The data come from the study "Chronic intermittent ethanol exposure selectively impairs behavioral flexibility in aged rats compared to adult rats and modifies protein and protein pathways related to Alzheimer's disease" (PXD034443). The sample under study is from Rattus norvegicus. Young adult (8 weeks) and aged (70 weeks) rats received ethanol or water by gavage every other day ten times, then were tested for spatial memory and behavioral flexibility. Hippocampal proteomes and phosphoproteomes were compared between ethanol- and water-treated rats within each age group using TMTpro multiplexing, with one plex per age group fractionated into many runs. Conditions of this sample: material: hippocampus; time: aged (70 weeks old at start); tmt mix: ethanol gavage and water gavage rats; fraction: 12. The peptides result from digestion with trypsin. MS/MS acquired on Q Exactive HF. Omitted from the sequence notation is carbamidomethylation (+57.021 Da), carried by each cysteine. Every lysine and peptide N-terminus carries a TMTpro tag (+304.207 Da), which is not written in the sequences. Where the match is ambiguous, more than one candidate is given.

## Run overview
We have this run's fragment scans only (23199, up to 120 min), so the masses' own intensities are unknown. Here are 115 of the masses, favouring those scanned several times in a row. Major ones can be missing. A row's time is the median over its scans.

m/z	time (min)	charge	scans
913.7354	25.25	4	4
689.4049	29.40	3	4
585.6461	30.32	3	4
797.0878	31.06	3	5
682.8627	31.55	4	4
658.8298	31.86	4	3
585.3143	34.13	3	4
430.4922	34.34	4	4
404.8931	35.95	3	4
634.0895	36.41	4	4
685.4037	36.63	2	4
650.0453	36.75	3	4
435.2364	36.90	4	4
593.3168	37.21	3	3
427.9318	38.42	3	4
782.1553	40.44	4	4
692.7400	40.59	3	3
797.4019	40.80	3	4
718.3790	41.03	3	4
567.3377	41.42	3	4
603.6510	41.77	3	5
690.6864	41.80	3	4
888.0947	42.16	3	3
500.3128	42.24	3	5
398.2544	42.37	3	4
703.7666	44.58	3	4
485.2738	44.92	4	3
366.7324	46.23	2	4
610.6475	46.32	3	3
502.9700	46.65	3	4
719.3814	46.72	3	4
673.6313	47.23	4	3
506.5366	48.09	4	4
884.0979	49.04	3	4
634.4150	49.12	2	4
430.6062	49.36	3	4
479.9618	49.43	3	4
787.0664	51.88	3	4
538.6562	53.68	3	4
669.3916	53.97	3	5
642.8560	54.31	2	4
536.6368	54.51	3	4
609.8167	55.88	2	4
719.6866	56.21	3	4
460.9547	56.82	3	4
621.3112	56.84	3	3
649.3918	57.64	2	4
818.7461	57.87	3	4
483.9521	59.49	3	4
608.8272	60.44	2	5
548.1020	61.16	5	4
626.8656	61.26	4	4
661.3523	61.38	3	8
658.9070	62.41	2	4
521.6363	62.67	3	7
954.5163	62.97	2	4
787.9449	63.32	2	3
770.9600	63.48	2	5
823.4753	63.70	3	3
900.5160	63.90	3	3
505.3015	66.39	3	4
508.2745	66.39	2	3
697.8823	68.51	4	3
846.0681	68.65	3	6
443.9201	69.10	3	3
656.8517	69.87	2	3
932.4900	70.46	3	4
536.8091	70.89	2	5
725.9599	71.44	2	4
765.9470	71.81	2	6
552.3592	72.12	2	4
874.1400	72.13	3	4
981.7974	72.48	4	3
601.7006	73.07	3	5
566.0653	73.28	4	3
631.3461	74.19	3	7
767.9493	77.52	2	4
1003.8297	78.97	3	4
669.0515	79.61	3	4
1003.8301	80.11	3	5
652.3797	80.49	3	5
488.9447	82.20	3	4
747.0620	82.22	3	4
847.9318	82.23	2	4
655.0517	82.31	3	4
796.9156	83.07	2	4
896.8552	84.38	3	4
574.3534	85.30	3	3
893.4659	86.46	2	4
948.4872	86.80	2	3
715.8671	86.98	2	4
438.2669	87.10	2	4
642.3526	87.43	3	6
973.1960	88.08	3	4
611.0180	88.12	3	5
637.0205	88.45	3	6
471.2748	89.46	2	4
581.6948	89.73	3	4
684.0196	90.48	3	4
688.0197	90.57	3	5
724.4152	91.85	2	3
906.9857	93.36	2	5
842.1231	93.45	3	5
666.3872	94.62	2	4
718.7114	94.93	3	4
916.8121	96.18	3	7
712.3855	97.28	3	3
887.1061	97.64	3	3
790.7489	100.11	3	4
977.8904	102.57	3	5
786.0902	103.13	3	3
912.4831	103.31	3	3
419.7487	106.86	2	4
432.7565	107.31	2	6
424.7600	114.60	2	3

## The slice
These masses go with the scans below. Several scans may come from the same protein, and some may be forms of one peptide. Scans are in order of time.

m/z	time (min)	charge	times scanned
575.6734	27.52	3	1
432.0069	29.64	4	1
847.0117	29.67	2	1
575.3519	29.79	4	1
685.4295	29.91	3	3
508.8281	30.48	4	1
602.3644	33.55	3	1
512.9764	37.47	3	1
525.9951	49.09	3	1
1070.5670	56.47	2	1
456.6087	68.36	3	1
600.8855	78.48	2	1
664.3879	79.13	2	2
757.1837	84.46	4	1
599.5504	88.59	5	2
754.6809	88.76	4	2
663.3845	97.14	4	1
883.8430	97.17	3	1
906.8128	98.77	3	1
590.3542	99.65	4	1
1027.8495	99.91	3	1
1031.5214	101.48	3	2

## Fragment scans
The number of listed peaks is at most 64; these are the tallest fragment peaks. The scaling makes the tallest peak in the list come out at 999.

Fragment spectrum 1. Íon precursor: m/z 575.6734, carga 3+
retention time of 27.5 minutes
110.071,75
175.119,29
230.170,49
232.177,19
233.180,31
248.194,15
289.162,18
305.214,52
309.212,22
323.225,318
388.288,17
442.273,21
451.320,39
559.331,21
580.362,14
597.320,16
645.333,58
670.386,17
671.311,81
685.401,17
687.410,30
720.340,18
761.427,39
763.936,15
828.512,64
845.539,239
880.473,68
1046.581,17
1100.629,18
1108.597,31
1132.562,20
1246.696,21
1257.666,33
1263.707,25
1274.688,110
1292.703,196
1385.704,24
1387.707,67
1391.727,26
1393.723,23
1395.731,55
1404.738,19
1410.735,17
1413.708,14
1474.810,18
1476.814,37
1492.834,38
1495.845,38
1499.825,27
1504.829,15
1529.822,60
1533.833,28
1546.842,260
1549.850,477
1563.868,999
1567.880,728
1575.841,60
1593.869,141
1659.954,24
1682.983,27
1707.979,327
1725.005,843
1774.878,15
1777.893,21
Leading candidate: RRPGGW[Dioxidation]VEK
Match confidence: 40%
Other possibilities: anything else [60%]
Explained peaks: {"305.21": "whole tag", "309.21": "b2^2", "451.32": "y1", "580.36": "y2", "828.51": "b5", "880.47": "y4-NH3", "1046.58": "b6", "1108.60": "y7", "1246.70": "y8-H2O", "1257.67": "b8-NH3", "1274.69": "b8", "1725.01": "prec"}

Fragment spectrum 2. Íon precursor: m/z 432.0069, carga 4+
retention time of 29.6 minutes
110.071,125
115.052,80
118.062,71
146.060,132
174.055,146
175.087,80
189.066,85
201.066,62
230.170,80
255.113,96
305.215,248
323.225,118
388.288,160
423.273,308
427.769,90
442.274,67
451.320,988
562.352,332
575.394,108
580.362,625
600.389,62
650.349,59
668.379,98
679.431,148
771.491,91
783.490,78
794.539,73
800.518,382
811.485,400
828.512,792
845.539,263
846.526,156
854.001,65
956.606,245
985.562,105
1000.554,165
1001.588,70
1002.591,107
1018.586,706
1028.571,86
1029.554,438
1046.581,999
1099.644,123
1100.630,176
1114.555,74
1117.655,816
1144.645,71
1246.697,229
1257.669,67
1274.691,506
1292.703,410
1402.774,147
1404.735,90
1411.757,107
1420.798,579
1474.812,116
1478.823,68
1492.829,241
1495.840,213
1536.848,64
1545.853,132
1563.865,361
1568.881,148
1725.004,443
Leading candidate: RRPGGW[Dioxidation]VEK
Match confidence: 90%
Other possibilities: -
Explained peaks: {"305.22": "whole tag", "451.32": "y1", "562.35": "y2-H2O", "580.36": "y2", "600.39": "b2-NH3", "679.43": "y3", "771.49": "b4", "800.52": "a5", "811.49": "b5-NH3", "828.51": "b5", "1018.59": "a6", "1028.57": "b6-H2O", "1029.55": "b6-NH3", "1046.58": "b6", "1246.70": "y8-H2O", "1257.67": "b8-NH3", "1274.69": "b8", "1725.00": "prec"}

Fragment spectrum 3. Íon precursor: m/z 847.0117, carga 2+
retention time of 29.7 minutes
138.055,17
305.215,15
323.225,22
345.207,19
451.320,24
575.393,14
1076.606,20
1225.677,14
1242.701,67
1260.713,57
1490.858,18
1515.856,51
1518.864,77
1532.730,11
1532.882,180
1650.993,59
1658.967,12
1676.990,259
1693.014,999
Leading candidate: RRPGGWVEK
Match confidence: 90%
Other possibilities: -
Explained peaks: {"305.22": "whole tag", "451.32": "y1", "1076.61": "y7", "1225.68": "b8-NH3", "1242.70": "b8", "1693.01": "prec"}

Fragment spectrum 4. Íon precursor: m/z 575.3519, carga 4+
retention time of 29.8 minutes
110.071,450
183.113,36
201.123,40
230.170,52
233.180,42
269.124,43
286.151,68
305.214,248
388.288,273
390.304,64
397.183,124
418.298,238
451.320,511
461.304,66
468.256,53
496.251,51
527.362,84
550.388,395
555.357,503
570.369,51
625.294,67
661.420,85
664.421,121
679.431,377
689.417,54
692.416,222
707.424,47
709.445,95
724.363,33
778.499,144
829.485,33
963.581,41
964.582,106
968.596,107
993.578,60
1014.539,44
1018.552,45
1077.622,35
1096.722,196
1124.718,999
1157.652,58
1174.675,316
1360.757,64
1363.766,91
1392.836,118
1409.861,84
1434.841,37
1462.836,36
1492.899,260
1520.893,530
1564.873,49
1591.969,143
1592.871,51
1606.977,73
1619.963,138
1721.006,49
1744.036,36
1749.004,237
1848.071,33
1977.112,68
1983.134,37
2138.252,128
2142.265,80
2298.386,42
Leading candidate: IHHKPGGGQVEVK
Match confidence: 99%
Other possibilities: -
Explained peaks: {"110.07": "imm(H)", "269.12": "int PGGG", "305.21": "whole tag", "390.30": "a1", "397.18": "int PGGGQ", "418.30": "b1", "451.32": "y1", "496.25": "int PGGGQV", "527.36": "a2", "550.39": "y2", "555.36": "b2", "570.37": "int HK", "661.42": "y3-H2O", "664.42": "a3", "679.43": "y3", "692.42": "b3", "707.42": "int HHK", "778.50": "y4", "963.58": "y6", "1077.62": "y8", "1096.72": "a4", "1124.72": "b4", "1157.65": "y9-NH3", "1174.68": "y9", "1392.84": "b8", "1492.90": "a9", "1520.89": "b9", "1591.97": "a10", "1606.98": "y10", "1619.96": "b10", "1721.01": "a11", "1744.04": "y11", "1749.00": "b11", "1848.07": "b12", "2298.39": "prec"}

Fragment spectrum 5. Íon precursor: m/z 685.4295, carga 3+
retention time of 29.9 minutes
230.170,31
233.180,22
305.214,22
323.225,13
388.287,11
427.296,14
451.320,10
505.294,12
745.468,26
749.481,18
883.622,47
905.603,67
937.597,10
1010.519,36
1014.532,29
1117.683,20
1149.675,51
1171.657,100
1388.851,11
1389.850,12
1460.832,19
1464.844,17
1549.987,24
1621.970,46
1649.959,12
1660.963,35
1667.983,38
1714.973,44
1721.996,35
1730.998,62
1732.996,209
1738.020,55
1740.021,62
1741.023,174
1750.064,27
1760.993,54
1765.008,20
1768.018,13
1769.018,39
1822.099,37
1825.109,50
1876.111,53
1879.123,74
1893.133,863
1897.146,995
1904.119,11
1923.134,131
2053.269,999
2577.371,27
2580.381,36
Leading candidate: AEKPDKK, carrying a sodium ion in place of a proton (+21.982 Da) at an undetermined site
Match confidence: 40%
Other possibilities: anything else [60%]
Explained peaks: {"305.21": "whole tag", "451.32": "y1", "505.29": "b2", "883.62": "y2", "937.60": "b3", "1117.68": "y4", "1171.66": "b5", "1549.99": "y5"}

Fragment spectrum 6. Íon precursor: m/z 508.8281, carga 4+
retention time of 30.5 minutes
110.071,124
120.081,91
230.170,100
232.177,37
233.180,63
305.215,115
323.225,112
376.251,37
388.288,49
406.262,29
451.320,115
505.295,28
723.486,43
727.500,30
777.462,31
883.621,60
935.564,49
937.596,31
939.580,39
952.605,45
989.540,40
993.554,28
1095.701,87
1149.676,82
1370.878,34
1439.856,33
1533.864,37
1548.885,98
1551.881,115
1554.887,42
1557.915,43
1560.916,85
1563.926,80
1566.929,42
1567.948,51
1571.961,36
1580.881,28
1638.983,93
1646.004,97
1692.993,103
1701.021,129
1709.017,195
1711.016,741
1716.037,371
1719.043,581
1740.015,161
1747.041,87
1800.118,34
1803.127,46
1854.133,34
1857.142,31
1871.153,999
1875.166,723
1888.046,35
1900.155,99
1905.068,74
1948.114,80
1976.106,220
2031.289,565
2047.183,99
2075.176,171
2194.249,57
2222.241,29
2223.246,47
Leading candidate: AEKPDKK
Match confidence: 90%
Other possibilities: -
Explained peaks: {"305.22": "whole tag", "376.25": "b1", "451.32": "y1", "505.30": "b2", "883.62": "y2", "937.60": "b3", "1095.70": "y4", "1149.68": "b5"}

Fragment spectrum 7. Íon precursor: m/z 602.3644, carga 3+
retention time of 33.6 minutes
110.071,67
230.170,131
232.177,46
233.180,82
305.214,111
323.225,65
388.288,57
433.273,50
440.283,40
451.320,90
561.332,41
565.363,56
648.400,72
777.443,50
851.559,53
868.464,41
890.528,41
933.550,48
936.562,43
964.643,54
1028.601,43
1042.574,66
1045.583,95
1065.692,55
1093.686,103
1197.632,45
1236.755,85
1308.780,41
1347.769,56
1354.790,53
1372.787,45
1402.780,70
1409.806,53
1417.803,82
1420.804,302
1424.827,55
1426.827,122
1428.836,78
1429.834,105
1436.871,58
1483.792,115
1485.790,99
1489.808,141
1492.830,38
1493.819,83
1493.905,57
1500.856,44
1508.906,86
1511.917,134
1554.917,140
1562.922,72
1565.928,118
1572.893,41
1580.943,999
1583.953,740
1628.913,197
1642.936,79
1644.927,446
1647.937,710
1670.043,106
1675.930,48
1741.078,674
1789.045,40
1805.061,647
Leading candidate: NKLEM[Oxidation]NK
Match confidence: 90%
Other possibilities: -
Explained peaks: {"305.21": "whole tag", "451.32": "y1", "565.36": "y2", "648.40": "y3-CH4SO", "777.44": "y4-CH4SO", "851.56": "b2", "890.53": "y5-CH4SO", "964.64": "b3", "1065.69": "a4", "1093.69": "b4"}

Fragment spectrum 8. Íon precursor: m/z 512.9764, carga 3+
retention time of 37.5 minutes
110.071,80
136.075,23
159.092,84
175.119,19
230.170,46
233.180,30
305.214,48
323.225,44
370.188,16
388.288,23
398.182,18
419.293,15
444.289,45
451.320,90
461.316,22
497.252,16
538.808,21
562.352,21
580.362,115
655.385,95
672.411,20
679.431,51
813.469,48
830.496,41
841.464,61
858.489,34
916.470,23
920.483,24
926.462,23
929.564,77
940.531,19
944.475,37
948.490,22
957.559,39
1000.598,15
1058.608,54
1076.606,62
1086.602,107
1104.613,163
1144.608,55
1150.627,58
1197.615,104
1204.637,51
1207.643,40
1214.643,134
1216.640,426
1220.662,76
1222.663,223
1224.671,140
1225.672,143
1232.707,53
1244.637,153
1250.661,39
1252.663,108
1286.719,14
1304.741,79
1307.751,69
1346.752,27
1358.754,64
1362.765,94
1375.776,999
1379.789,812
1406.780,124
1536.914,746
Compared with scan 3, this peptide measures about 156.10 Da lighter. Recurring here: that scan's y1 and y7. Moved by the same mass: that scan's b8 to 1086.60 (b7 here).
Leading candidate: RPGGWVEK
Match confidence: 90%
Other possibilities: -
Explained peaks: {"159.09": "imm(W)", "305.21": "whole tag", "451.32": "y1", "461.32": "b1", "538.81": "y7^2", "562.35": "y2-H2O", "580.36": "y2", "655.39": "b4-NH3", "672.41": "b4", "679.43": "y3", "830.50": "a5", "841.46": "b5-NH3", "858.49": "b5", "929.56": "a6", "940.53": "b6-NH3", "957.56": "b6", "1058.61": "a7", "1076.61": "y7", "1086.60": "b7", "1536.91": "prec"}

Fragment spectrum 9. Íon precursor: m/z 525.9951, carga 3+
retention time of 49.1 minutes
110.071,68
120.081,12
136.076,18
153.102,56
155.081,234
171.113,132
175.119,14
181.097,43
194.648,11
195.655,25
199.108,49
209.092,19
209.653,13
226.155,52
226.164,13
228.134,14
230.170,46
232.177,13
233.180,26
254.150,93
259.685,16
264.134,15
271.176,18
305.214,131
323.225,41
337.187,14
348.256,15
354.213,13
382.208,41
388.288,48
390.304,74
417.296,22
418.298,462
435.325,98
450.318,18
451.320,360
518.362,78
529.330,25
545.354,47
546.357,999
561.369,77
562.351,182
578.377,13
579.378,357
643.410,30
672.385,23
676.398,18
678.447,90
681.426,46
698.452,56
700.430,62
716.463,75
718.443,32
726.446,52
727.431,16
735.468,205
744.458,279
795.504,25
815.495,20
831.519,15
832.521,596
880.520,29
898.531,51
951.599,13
Leading candidate: LQPTPGVQK
Match confidence: 99%
Other possibilities: -
Explained peaks: {"155.08": "int PG", "171.11": "int PT-CO", "181.10": "int PT-H2O", "199.11": "int PT", "226.16": "y1^2", "228.13": "int VQ", "254.15": "int PGV", "305.21": "whole tag", "382.21": "int PGVQ", "390.30": "a1", "418.30": "b1", "451.32": "y1", "518.36": "a2", "529.33": "b2-NH3", "546.36": "b2", "561.37": "y2-H2O", "562.35": "y2-NH3", "579.38": "y2", "643.41": "b3", "678.45": "y3", "716.46": "a4", "718.44": "y4-NH3", "726.45": "b4-H2O", "727.43": "b4-NH3", "735.47": "y4", "744.46": "b4", "815.50": "y5-NH3", "832.52": "y5", "880.52": "b6-H2O", "898.53": "b6"}

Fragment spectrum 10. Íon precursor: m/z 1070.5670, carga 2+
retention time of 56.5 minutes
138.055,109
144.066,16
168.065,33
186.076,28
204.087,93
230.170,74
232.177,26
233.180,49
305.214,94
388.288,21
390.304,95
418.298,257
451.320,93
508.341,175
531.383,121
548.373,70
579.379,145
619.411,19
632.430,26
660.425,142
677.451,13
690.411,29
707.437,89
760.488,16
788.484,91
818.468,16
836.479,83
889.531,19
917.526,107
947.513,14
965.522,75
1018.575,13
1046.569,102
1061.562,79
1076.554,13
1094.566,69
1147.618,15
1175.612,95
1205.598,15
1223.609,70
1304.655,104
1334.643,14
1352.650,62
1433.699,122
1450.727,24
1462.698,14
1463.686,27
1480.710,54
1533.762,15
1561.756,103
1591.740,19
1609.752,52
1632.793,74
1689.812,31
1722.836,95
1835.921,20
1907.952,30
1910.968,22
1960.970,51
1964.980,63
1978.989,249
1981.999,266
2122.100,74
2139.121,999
Leading candidate: ILEQEEEEEQAGK
Match confidence: 99%
Other possibilities: -
Explained peaks: {"305.21": "whole tag", "390.30": "a1", "418.30": "b1", "451.32": "y1", "508.34": "y2", "531.38": "b2", "579.38": "y3", "632.43": "a3", "660.43": "b3", "690.41": "y4-NH3", "707.44": "y4", "760.49": "a4", "788.48": "b4", "818.47": "y5-H2O", "836.48": "y5", "889.53": "a5", "917.53": "b5", "947.51": "y6-H2O", "965.52": "y6", "1018.58": "a6", "1046.57": "b6", "1061.56": "prec-H2O^2", "1076.55": "y7-H2O", "1094.57": "y7", "1147.62": "a7", "1175.61": "b7", "1205.60": "y8-H2O", "1223.61": "y8", "1304.66": "b8", "1334.64": "y9-H2O", "1352.65": "y9", "1433.70": "b9", "1462.70": "y10-H2O", "1463.69": "y10-NH3", "1480.71": "y10", "1533.76": "a10", "1561.76": "b10", "1591.74": "y11-H2O", "1609.75": "y11", "1632.79": "b11", "1689.81": "b12", "1722.84": "y12"}

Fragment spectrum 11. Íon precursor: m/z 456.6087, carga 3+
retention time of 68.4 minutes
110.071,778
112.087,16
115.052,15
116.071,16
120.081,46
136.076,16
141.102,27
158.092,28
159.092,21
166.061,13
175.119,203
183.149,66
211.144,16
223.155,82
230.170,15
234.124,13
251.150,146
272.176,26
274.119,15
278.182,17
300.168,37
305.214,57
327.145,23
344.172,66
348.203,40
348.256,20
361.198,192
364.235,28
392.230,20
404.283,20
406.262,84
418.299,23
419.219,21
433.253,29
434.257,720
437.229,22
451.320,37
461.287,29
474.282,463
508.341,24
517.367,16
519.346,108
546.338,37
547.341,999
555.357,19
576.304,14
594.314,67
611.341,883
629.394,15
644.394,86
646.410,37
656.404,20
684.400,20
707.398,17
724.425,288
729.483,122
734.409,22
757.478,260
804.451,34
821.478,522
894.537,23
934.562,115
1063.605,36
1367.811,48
Leading candidate: ELPLHLWR
Match confidence: 99%
Other possibilities: -
Explained peaks: {"110.07": "imm(H)", "112.09": "imm(R-NH3)", "158.09": "y1-NH3", "159.09": "imm(W)", "175.12": "y1", "183.15": "int LP-CO", "211.14": "int LP", "223.16": "int LH-CO", "251.15": "int LH", "272.18": "int LW-CO", "300.17": "int LW", "305.21": "whole tag", "344.17": "y2-NH3", "348.20": "int PLH", "361.20": "y2", "364.24": "int LHL", "406.26": "a1", "434.26": "b1", "437.23": "int HLW", "461.29": "int LPLH", "474.28": "y3", "519.35": "a2", "547.34": "b2", "594.31": "y4-NH3", "611.34": "y4", "644.39": "b3", "707.40": "y5-NH3", "724.43": "y5", "729.48": "a4", "757.48": "b4", "804.45": "y6-NH3", "821.48": "y6", "894.54": "b5", "934.56": "y7", "1367.81": "prec"}

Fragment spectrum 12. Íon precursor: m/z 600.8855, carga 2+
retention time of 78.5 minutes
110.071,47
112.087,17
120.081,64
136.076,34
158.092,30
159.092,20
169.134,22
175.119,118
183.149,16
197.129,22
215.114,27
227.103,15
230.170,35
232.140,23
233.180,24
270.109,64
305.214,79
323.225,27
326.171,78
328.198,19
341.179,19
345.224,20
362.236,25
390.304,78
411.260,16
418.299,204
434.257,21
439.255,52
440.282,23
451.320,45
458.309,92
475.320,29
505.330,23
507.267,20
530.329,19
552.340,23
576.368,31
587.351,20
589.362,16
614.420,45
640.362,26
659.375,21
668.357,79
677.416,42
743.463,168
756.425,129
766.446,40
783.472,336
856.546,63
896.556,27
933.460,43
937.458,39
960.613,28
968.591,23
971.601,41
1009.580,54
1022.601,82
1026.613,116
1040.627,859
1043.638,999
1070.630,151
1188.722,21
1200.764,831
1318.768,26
Leading candidate: LPVEILGR
Match confidence: 99%
Other possibilities: -
Explained peaks: {"112.09": "imm(R-NH3)", "158.09": "y1-NH3", "175.12": "y1", "215.11": "y2-NH3", "232.14": "y2", "305.21": "whole tag", "326.17": "int PVE", "328.20": "y3-NH3", "345.22": "y3", "390.30": "a1", "418.30": "b1", "439.26": "int PVEI", "458.31": "y4", "552.34": "int PVEIL", "587.35": "y5", "614.42": "b3", "743.46": "b4", "766.45": "y7-NH3", "783.47": "y7", "856.55": "b5", "1200.76": "prec"}

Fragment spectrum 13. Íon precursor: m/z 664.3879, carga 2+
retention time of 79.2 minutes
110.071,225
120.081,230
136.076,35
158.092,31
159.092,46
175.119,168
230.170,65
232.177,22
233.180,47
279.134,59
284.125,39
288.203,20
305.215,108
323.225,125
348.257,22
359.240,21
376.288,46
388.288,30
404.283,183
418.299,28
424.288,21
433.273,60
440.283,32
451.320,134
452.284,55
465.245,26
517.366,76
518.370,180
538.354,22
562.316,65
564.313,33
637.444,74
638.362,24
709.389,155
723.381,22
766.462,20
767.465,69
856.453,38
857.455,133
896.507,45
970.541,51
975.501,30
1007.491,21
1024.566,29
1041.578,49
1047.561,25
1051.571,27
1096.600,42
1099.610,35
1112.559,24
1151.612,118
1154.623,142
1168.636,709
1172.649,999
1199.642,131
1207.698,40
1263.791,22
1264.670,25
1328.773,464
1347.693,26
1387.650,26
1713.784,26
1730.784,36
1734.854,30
Leading candidate: QEFFIALR
Match confidence: 90%
Other possibilities: -
Explained peaks: {"120.08": "imm(F)", "158.09": "y1-NH3", "175.12": "y1", "288.20": "y2", "305.22": "whole tag", "359.24": "y3", "433.27": "b1", "562.32": "b2", "709.39": "b3", "766.46": "y6", "856.45": "b4"}

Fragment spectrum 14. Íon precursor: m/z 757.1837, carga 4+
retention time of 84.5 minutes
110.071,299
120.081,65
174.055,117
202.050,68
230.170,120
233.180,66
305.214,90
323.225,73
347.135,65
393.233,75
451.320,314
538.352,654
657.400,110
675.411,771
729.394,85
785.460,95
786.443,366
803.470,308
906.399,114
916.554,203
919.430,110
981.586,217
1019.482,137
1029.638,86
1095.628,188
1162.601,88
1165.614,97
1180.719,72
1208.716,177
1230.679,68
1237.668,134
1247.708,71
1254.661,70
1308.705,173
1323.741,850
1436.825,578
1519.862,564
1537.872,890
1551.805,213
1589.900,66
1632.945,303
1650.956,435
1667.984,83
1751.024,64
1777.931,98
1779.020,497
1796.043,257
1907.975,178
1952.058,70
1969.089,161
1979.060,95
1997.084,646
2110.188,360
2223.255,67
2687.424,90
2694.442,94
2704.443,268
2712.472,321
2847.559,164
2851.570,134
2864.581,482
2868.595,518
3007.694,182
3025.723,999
Leading candidate: EKDNIDITLQW[Dioxidation]LIQHSK
Match confidence: 90%
Other possibilities: -
Explained peaks: {"110.07": "imm(H)", "305.21": "whole tag", "347.14": "int QW[Dioxidation]", "393.23": "y4-H2O^2", "451.32": "y1", "538.35": "y2", "657.40": "y3-H2O", "675.41": "y3", "785.46": "y4-H2O", "786.44": "y4-NH3", "803.47": "y4", "916.55": "y5", "981.59": "b3", "1029.64": "y6", "1095.63": "b4", "1180.72": "a5", "1208.72": "b5", "1230.68": "y7-NH3", "1247.71": "y7", "1323.74": "b6", "1436.83": "b7", "1519.86": "b8-H2O", "1537.87": "b8", "1589.90": "y10", "1632.95": "b9-H2O", "1650.96": "b9", "1751.02": "a10", "1779.02": "b10", "1969.09": "a11", "1979.06": "b11-H2O", "1997.08": "b11", "2223.26": "b13", "3025.72": "prec"}

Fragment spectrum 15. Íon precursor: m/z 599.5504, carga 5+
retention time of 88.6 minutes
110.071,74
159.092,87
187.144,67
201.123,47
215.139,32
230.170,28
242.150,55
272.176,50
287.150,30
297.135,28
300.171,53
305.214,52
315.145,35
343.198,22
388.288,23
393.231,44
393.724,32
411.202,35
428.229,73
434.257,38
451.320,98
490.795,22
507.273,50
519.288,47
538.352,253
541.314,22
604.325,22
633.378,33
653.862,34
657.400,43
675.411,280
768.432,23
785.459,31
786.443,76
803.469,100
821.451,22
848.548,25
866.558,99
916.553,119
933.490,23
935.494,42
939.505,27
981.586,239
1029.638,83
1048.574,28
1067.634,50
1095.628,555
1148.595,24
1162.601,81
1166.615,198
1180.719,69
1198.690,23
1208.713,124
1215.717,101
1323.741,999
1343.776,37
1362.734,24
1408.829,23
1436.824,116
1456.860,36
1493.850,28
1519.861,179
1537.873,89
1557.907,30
Compared with scan 14, the neutral mass is about 31.99 Da lighter. Recurring here: scan 14's b7, b8, y1, y2, y3, y4, y5 and y6. Moved by the same mass: that scan's y7 to 1215.72, y10 to 1557.91.
Leading candidate: EKDNIDITLQWLIQHSK
Match confidence: 99%
Other possibilities: -
Explained peaks: {"110.07": "imm(H)", "159.09": "imm(W)", "187.14": "int IT-CO", "215.14": "int IT", "242.15": "int LQ", "272.18": "int WL-CO", "287.15": "int QW-CO", "300.17": "int WL", "305.21": "whole tag", "315.15": "int QW", "343.20": "int TLQ", "393.23": "y4-H2O^2", "393.72": "y4-NH3^2", "428.23": "int LQW", "434.26": "b1", "451.32": "y1", "538.35": "y2", "541.31": "int LQWL", "653.86": "b6-NH3^2", "657.40": "y3-H2O", "675.41": "y3", "785.46": "y4-H2O", "786.44": "y4-NH3", "803.47": "y4", "848.55": "b2-H2O", "866.56": "b2", "916.55": "y5", "981.59": "b3", "1029.64": "y6", "1067.63": "a4", "1095.63": "b4", "1180.72": "a5", "1198.69": "y7-NH3", "1208.71": "b5", "1215.72": "y7", "1323.74": "b6", "1343.78": "y8", "1408.83": "a7", "1436.82": "b7", "1456.86": "y9", "1519.86": "b8-H2O", "1537.87": "b8", "1557.91": "y10"}

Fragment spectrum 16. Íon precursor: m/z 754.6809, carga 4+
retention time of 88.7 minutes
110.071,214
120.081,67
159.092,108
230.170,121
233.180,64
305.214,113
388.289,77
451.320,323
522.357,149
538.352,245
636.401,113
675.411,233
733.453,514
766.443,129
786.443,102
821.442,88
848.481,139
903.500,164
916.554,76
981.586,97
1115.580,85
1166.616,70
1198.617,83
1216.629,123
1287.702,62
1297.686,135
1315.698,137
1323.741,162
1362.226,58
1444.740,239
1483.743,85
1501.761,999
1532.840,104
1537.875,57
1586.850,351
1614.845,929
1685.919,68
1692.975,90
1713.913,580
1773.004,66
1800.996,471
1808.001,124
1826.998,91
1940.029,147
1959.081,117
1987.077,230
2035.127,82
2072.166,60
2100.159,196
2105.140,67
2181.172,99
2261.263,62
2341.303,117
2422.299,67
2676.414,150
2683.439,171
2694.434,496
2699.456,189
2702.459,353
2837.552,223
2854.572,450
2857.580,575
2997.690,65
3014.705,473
Leading candidate: unknown

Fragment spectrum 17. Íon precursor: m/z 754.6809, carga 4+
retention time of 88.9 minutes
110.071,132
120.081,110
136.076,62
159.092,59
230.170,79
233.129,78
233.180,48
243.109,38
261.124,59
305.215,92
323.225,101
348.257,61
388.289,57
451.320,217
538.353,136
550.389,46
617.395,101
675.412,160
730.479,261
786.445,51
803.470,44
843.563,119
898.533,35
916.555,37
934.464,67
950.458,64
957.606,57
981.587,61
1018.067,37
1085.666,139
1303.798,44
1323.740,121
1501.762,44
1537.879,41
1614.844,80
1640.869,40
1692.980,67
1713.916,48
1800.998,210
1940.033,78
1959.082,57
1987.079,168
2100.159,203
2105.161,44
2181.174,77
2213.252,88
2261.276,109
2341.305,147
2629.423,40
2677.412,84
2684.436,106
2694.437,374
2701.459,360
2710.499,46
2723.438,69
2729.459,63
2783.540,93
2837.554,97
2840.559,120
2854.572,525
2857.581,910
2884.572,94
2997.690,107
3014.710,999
Leading candidate: unknown

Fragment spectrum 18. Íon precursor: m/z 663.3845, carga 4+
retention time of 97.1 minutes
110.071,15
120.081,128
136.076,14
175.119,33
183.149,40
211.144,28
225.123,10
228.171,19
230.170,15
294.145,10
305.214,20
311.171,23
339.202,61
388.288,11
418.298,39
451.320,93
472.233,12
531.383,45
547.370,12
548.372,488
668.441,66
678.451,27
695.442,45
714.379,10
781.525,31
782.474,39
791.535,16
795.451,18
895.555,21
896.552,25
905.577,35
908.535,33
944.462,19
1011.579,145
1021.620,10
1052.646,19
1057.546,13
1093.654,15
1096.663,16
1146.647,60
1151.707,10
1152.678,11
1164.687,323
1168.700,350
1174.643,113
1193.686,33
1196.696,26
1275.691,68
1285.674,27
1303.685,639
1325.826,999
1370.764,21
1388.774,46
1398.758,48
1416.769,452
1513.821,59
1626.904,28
Leading candidate: ILHIDDYELPLQLSFPK at M+1
Match confidence: 99%
Other possibilities: -
Explained peaks: {"110.07": "imm(H)", "120.08": "imm(F)", "136.08": "imm(Y)", "183.15": "int LP-CO", "211.14": "int LP", "305.21": "whole tag", "339.20": "int PLQ", "418.30": "b1", "451.32": "y1", "531.38": "b2", "548.37": "y2", "668.44": "b3", "695.44": "y3", "781.53": "b4", "782.47": "y4", "895.56": "y5", "896.55": "b5", "1011.58": "b6", "1146.65": "a7", "1174.64": "b7", "1275.69": "a8", "1285.67": "b8-H2O", "1303.69": "b8", "1388.77": "a9", "1398.76": "b9-H2O", "1416.77": "b9", "1513.82": "b10", "1626.90": "b11"}

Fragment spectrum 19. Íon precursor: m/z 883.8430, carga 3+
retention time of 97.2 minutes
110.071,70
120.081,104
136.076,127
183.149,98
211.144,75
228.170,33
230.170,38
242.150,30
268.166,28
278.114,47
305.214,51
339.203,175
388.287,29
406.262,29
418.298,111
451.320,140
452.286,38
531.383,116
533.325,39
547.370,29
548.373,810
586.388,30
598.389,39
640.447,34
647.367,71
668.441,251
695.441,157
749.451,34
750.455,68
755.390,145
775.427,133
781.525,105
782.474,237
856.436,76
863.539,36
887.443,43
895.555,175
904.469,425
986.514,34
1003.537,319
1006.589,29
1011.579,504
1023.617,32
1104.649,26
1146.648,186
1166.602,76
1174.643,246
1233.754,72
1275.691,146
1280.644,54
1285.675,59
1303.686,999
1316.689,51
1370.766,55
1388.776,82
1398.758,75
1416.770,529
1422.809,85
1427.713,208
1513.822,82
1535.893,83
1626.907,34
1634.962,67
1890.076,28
Leading candidate: ILHIDDYELPLQLSFPK
Match confidence: 99%
Other possibilities: -
Explained peaks: {"110.07": "imm(H)", "120.08": "imm(F)", "136.08": "imm(Y)", "183.15": "int LP-CO", "211.14": "int LP", "242.15": "int LQ", "305.21": "whole tag", "339.20": "int PLQ", "418.30": "b1", "451.32": "y1", "452.29": "int LPLQ", "531.38": "b2", "548.37": "y2", "640.45": "a3", "668.44": "b3", "695.44": "y3", "781.53": "b4", "782.47": "y4", "895.56": "y5", "1006.59": "y6-NH3", "1011.58": "b6", "1023.62": "y6", "1146.65": "a7", "1174.64": "b7", "1233.75": "y8", "1275.69": "a8", "1285.68": "b8-H2O", "1303.69": "b8", "1388.78": "a9", "1398.76": "b9-H2O", "1416.77": "b9", "1513.82": "b10", "1626.91": "b11"}

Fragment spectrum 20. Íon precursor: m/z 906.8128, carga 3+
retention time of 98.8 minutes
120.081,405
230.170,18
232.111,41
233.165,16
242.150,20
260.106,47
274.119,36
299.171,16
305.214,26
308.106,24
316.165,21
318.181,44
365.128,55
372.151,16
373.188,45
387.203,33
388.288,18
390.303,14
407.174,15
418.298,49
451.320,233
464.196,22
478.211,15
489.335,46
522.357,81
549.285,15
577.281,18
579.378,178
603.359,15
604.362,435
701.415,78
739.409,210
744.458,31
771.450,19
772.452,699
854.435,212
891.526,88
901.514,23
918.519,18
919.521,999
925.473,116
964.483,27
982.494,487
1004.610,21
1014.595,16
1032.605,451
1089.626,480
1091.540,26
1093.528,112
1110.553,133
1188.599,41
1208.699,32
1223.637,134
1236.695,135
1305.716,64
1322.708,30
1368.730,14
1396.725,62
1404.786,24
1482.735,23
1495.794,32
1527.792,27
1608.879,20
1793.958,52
Leading candidate: LADPAFIGFCVLQGADCGAK
Match confidence: 99%
Other possibilities: -
Explained peaks: {"120.08": "imm(F)", "232.11": "int CV-CO", "242.15": "int LQ", "260.11": "int CV", "299.17": "int LQG", "305.21": "whole tag", "308.11": "int FC", "316.17": "int PAF", "318.18": "int FIG", "365.13": "int GFC", "372.15": "int QGAD", "373.19": "int CVL", "390.30": "a1", "407.17": "int FCV", "418.30": "b1", "451.32": "y1", "464.20": "int GFCV", "478.21": "int IGFC", "489.34": "b2", "522.36": "y2", "579.38": "y3", "604.36": "b3", "701.42": "b4", "739.41": "y4", "744.46": "a5", "772.45": "b5", "854.44": "y5", "891.53": "a6", "901.51": "b6-H2O", "919.52": "b6", "925.47": "y6", "964.48": "y7-H2O", "982.49": "y7", "1004.61": "a7", "1014.60": "b7-H2O", "1032.61": "b7", "1089.63": "b8", "1093.53": "y8-NH3", "1110.55": "y8", "1208.70": "a9", "1223.64": "y9", "1236.70": "b9", "1322.71": "y10", "1368.73": "a10", "1396.73": "b10", "1482.74": "y11", "1495.79": "b11", "1608.88": "b12", "1793.96": "b14"}

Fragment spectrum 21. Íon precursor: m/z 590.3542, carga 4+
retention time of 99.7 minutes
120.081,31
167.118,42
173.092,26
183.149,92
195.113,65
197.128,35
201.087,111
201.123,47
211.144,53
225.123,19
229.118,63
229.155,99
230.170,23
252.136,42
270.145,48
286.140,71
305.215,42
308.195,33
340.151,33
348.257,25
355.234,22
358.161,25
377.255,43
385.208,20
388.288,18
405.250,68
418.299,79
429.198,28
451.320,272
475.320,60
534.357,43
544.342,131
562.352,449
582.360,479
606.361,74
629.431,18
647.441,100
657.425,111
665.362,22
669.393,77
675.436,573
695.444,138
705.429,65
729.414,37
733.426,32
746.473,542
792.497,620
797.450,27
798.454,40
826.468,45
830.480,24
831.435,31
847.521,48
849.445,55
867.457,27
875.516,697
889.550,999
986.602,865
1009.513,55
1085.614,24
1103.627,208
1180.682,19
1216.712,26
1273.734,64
Leading candidate: LGSIAEIDLGVPPPIMK
Match confidence: 99%
Other possibilities: -
Explained peaks: {"167.12": "int PP-CO", "173.09": "int AE-CO", "183.15": "int PI-CO", "195.11": "int PP", "197.13": "int VP", "201.09": "int AE", "201.12": "int SI", "211.14": "int PI", "229.12": "int ID", "286.14": "int DLG", "305.22": "whole tag", "308.20": "int PPI", "340.15": "int EID-H2O", "358.16": "int EID", "385.21": "int DLGV", "405.25": "int PPPI", "418.30": "b1", "429.20": "int AEID", "451.32": "y1", "475.32": "b2", "534.36": "a3", "544.34": "b3-H2O", "562.35": "b3", "582.36": "y2", "647.44": "a4", "657.43": "b4-H2O", "675.44": "b4", "695.44": "y3", "746.47": "b5", "792.50": "y4", "798.45": "y12-NH3^2", "847.52": "a6", "875.52": "b6", "889.55": "y5", "986.60": "y6", "1085.61": "b8-H2O", "1103.63": "b8", "1216.71": "b9", "1273.73": "b10"}

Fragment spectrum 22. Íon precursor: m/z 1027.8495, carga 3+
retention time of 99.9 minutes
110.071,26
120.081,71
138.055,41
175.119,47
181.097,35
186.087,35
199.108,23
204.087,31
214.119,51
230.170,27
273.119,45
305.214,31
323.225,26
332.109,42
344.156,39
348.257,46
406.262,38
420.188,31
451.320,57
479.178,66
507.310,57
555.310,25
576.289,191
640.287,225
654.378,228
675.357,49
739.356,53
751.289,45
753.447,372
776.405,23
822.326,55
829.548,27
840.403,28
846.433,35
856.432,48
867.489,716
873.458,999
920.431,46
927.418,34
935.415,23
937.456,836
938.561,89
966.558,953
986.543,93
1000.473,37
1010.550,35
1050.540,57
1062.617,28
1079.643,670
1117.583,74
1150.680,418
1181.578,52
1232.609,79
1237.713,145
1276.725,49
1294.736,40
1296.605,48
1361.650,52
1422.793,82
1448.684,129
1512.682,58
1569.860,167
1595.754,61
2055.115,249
Leading candidate: TTFVNVIASGQFSEDMIPTVGFNM[Oxidation]R
Match confidence: 99%
Other possibilities: -
Explained peaks: {"120.08": "imm(F)", "175.12": "y1", "181.10": "int PT-H2O", "186.09": "int GQ", "199.11": "int PT", "214.12": "int VN", "273.12": "int SGQ", "305.21": "whole tag", "332.11": "int SED", "344.16": "int ASGQ", "406.26": "b1", "420.19": "int SGQF", "479.18": "int FSED", "507.31": "b2", "576.29": "y5-CH4SO", "640.29": "y5", "654.38": "b3", "675.36": "y6-CH4SO", "739.36": "y6", "753.45": "b4", "776.41": "y7-CH4SO", "840.40": "y7", "867.49": "b5", "873.46": "y8-CH4SO", "920.43": "y8-NH3", "937.46": "y8", "938.56": "a6", "966.56": "b6", "986.54": "y9-CH4SO", "1050.54": "y9", "1062.62": "b7-NH3", "1079.64": "b7", "1117.58": "y10-CH4SO", "1150.68": "b8", "1181.58": "y10", "1232.61": "y11-CH4SO", "1237.71": "b9", "1276.73": "b10-H2O", "1294.74": "b10", "1296.61": "y11", "1361.65": "y12-CH4SO", "1422.79": "b11", "1448.68": "y13-CH4SO", "1512.68": "y13", "1569.86": "b12", "1595.75": "y14-CH4SO"}

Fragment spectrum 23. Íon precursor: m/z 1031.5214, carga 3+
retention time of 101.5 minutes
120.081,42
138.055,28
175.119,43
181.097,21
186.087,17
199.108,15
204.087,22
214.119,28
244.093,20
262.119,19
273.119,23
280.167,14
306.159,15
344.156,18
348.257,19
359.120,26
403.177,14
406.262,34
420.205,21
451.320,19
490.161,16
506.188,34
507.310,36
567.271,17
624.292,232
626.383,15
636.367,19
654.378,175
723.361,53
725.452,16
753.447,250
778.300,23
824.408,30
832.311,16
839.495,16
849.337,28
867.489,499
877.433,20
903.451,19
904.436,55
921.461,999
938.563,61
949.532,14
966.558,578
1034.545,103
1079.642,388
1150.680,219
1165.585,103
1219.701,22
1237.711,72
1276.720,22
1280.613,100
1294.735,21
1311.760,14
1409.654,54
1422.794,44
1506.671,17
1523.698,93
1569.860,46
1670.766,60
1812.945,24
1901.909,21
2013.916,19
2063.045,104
Leading candidate: TTFVNVIASGQFNEDMIPTVGFNMR
Match confidence: 99%
Other possibilities: -
Explained peaks: {"120.08": "imm(F)", "175.12": "y1", "181.10": "int PT-H2O", "186.09": "int GQ", "199.11": "int PT", "214.12": "int VN", "244.09": "int NE", "262.12": "int FN", "273.12": "int SGQ", "306.16": "y2", "344.16": "int ASGQ", "359.12": "int NED", "403.18": "y3-NH3", "406.26": "b1", "420.21": "y3", "490.16": "int NEDM", "506.19": "int FNED", "507.31": "b2", "567.27": "y4", "624.29": "y5", "626.38": "a3", "636.37": "b3-H2O", "654.38": "b3", "723.36": "y6", "725.45": "a4", "753.45": "b4", "824.41": "y7", "839.50": "a5", "867.49": "b5", "903.45": "y8-H2O", "904.44": "y8-NH3", "921.46": "y8", "938.56": "a6", "949.53": "b6-NH3", "966.56": "b6", "1034.55": "y9", "1079.64": "b7", "1150.68": "b8", "1165.59": "y10", "1219.70": "b9-H2O", "1237.71": "b9", "1276.72": "b10-H2O", "1280.61": "y11", "1294.74": "b10", "1409.65": "y12", "1422.79": "b11", "1506.67": "y13-NH3", "1523.70": "y13", "1569.86": "b12", "1670.77": "y14", "1812.95": "b14", "2013.92": "y18"}

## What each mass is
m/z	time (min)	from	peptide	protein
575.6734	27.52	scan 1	RRPGGW[Dioxidation]VEK (only a guess)	Atp1a1, if the peptide is right
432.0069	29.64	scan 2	RRPGGW[Dioxidation]VEK	Atp1a1
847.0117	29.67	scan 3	RRPGGWVEK	Atp1a1
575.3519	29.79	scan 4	IHHKPGGGQVEVK	Mapt
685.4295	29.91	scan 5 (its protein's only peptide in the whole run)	AEKPDKK with a sodium ion in place of a proton (+21.982 Da); the site is not settled (only a guess)	Rpl6, if the peptide is right (rests on one peptide)
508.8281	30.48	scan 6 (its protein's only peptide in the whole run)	AEKPDKK	Rpl6 (rests on one peptide)
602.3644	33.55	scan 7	NKLEM[Oxidation]NK	Gabrb1
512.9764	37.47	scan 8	RPGGWVEK	Atp1a1
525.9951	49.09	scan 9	LQPTPGVQK	Epg5
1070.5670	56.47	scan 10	ILEQEEEEEQAGK	Srrt
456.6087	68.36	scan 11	ELPLHLWR	Epg5
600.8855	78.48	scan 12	LPVEILGR	Eps15
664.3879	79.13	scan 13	QEFFIALR	Eps15
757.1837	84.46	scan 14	EKDNIDITLQW[Dioxidation]LIQHSK	Arl8b
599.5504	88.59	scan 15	EKDNIDITLQWLIQHSK	Arl8b
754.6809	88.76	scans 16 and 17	not assigned	-
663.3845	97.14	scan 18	ILHIDDYELPLQLSFPK at M+1	Dpp10
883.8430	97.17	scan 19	ILHIDDYELPLQLSFPK	Dpp10
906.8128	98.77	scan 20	LADPAFIGFCVLQGADCGAK	Uap1l1
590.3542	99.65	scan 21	LGSIAEIDLGVPPPIMK	Srrt
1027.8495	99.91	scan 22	TTFVNVIASGQFSEDMIPTVGFNM[Oxidation]R	Arl8b
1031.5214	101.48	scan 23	TTFVNVIASGQFNEDMIPTVGFNMR	a variant or close relative of Arl8b

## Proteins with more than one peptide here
- Scans 2, 3 and 8: 2 peptides of Sodium/potassium-transporting ATPase subunit alpha-1 (Atp1a1, P06685). These scans cover residues 1011-1019 of its 1023 residues. Scan 1 may belong here too.
- Scans 9 and 11: 2 peptides of Ectopic P-granules 5 autophagy tethering factor (Epg5, A0A0G2JZ84). These scans cover residues 857-864 and 1655-1663 of its 2575 residues.
- Scans 10 and 21: 2 peptides of Arsenite-resistance protein 2 (Srrt, A0A8I6AM26). These scans cover residues 134-150 and 267-279 of its 874 residues.
- Scans 12 and 13: 2 peptides of Epidermal growth factor receptor substrate 15 (Eps15, A7BFV9). These scans cover residues 71-78 and 160-167 of its 897 residues.
- Scans 14, 15, 22 and 23: 3 peptides of ADP-ribosylation factor-like protein 8B (Arl8b, Q66HA6) or of its close relatives.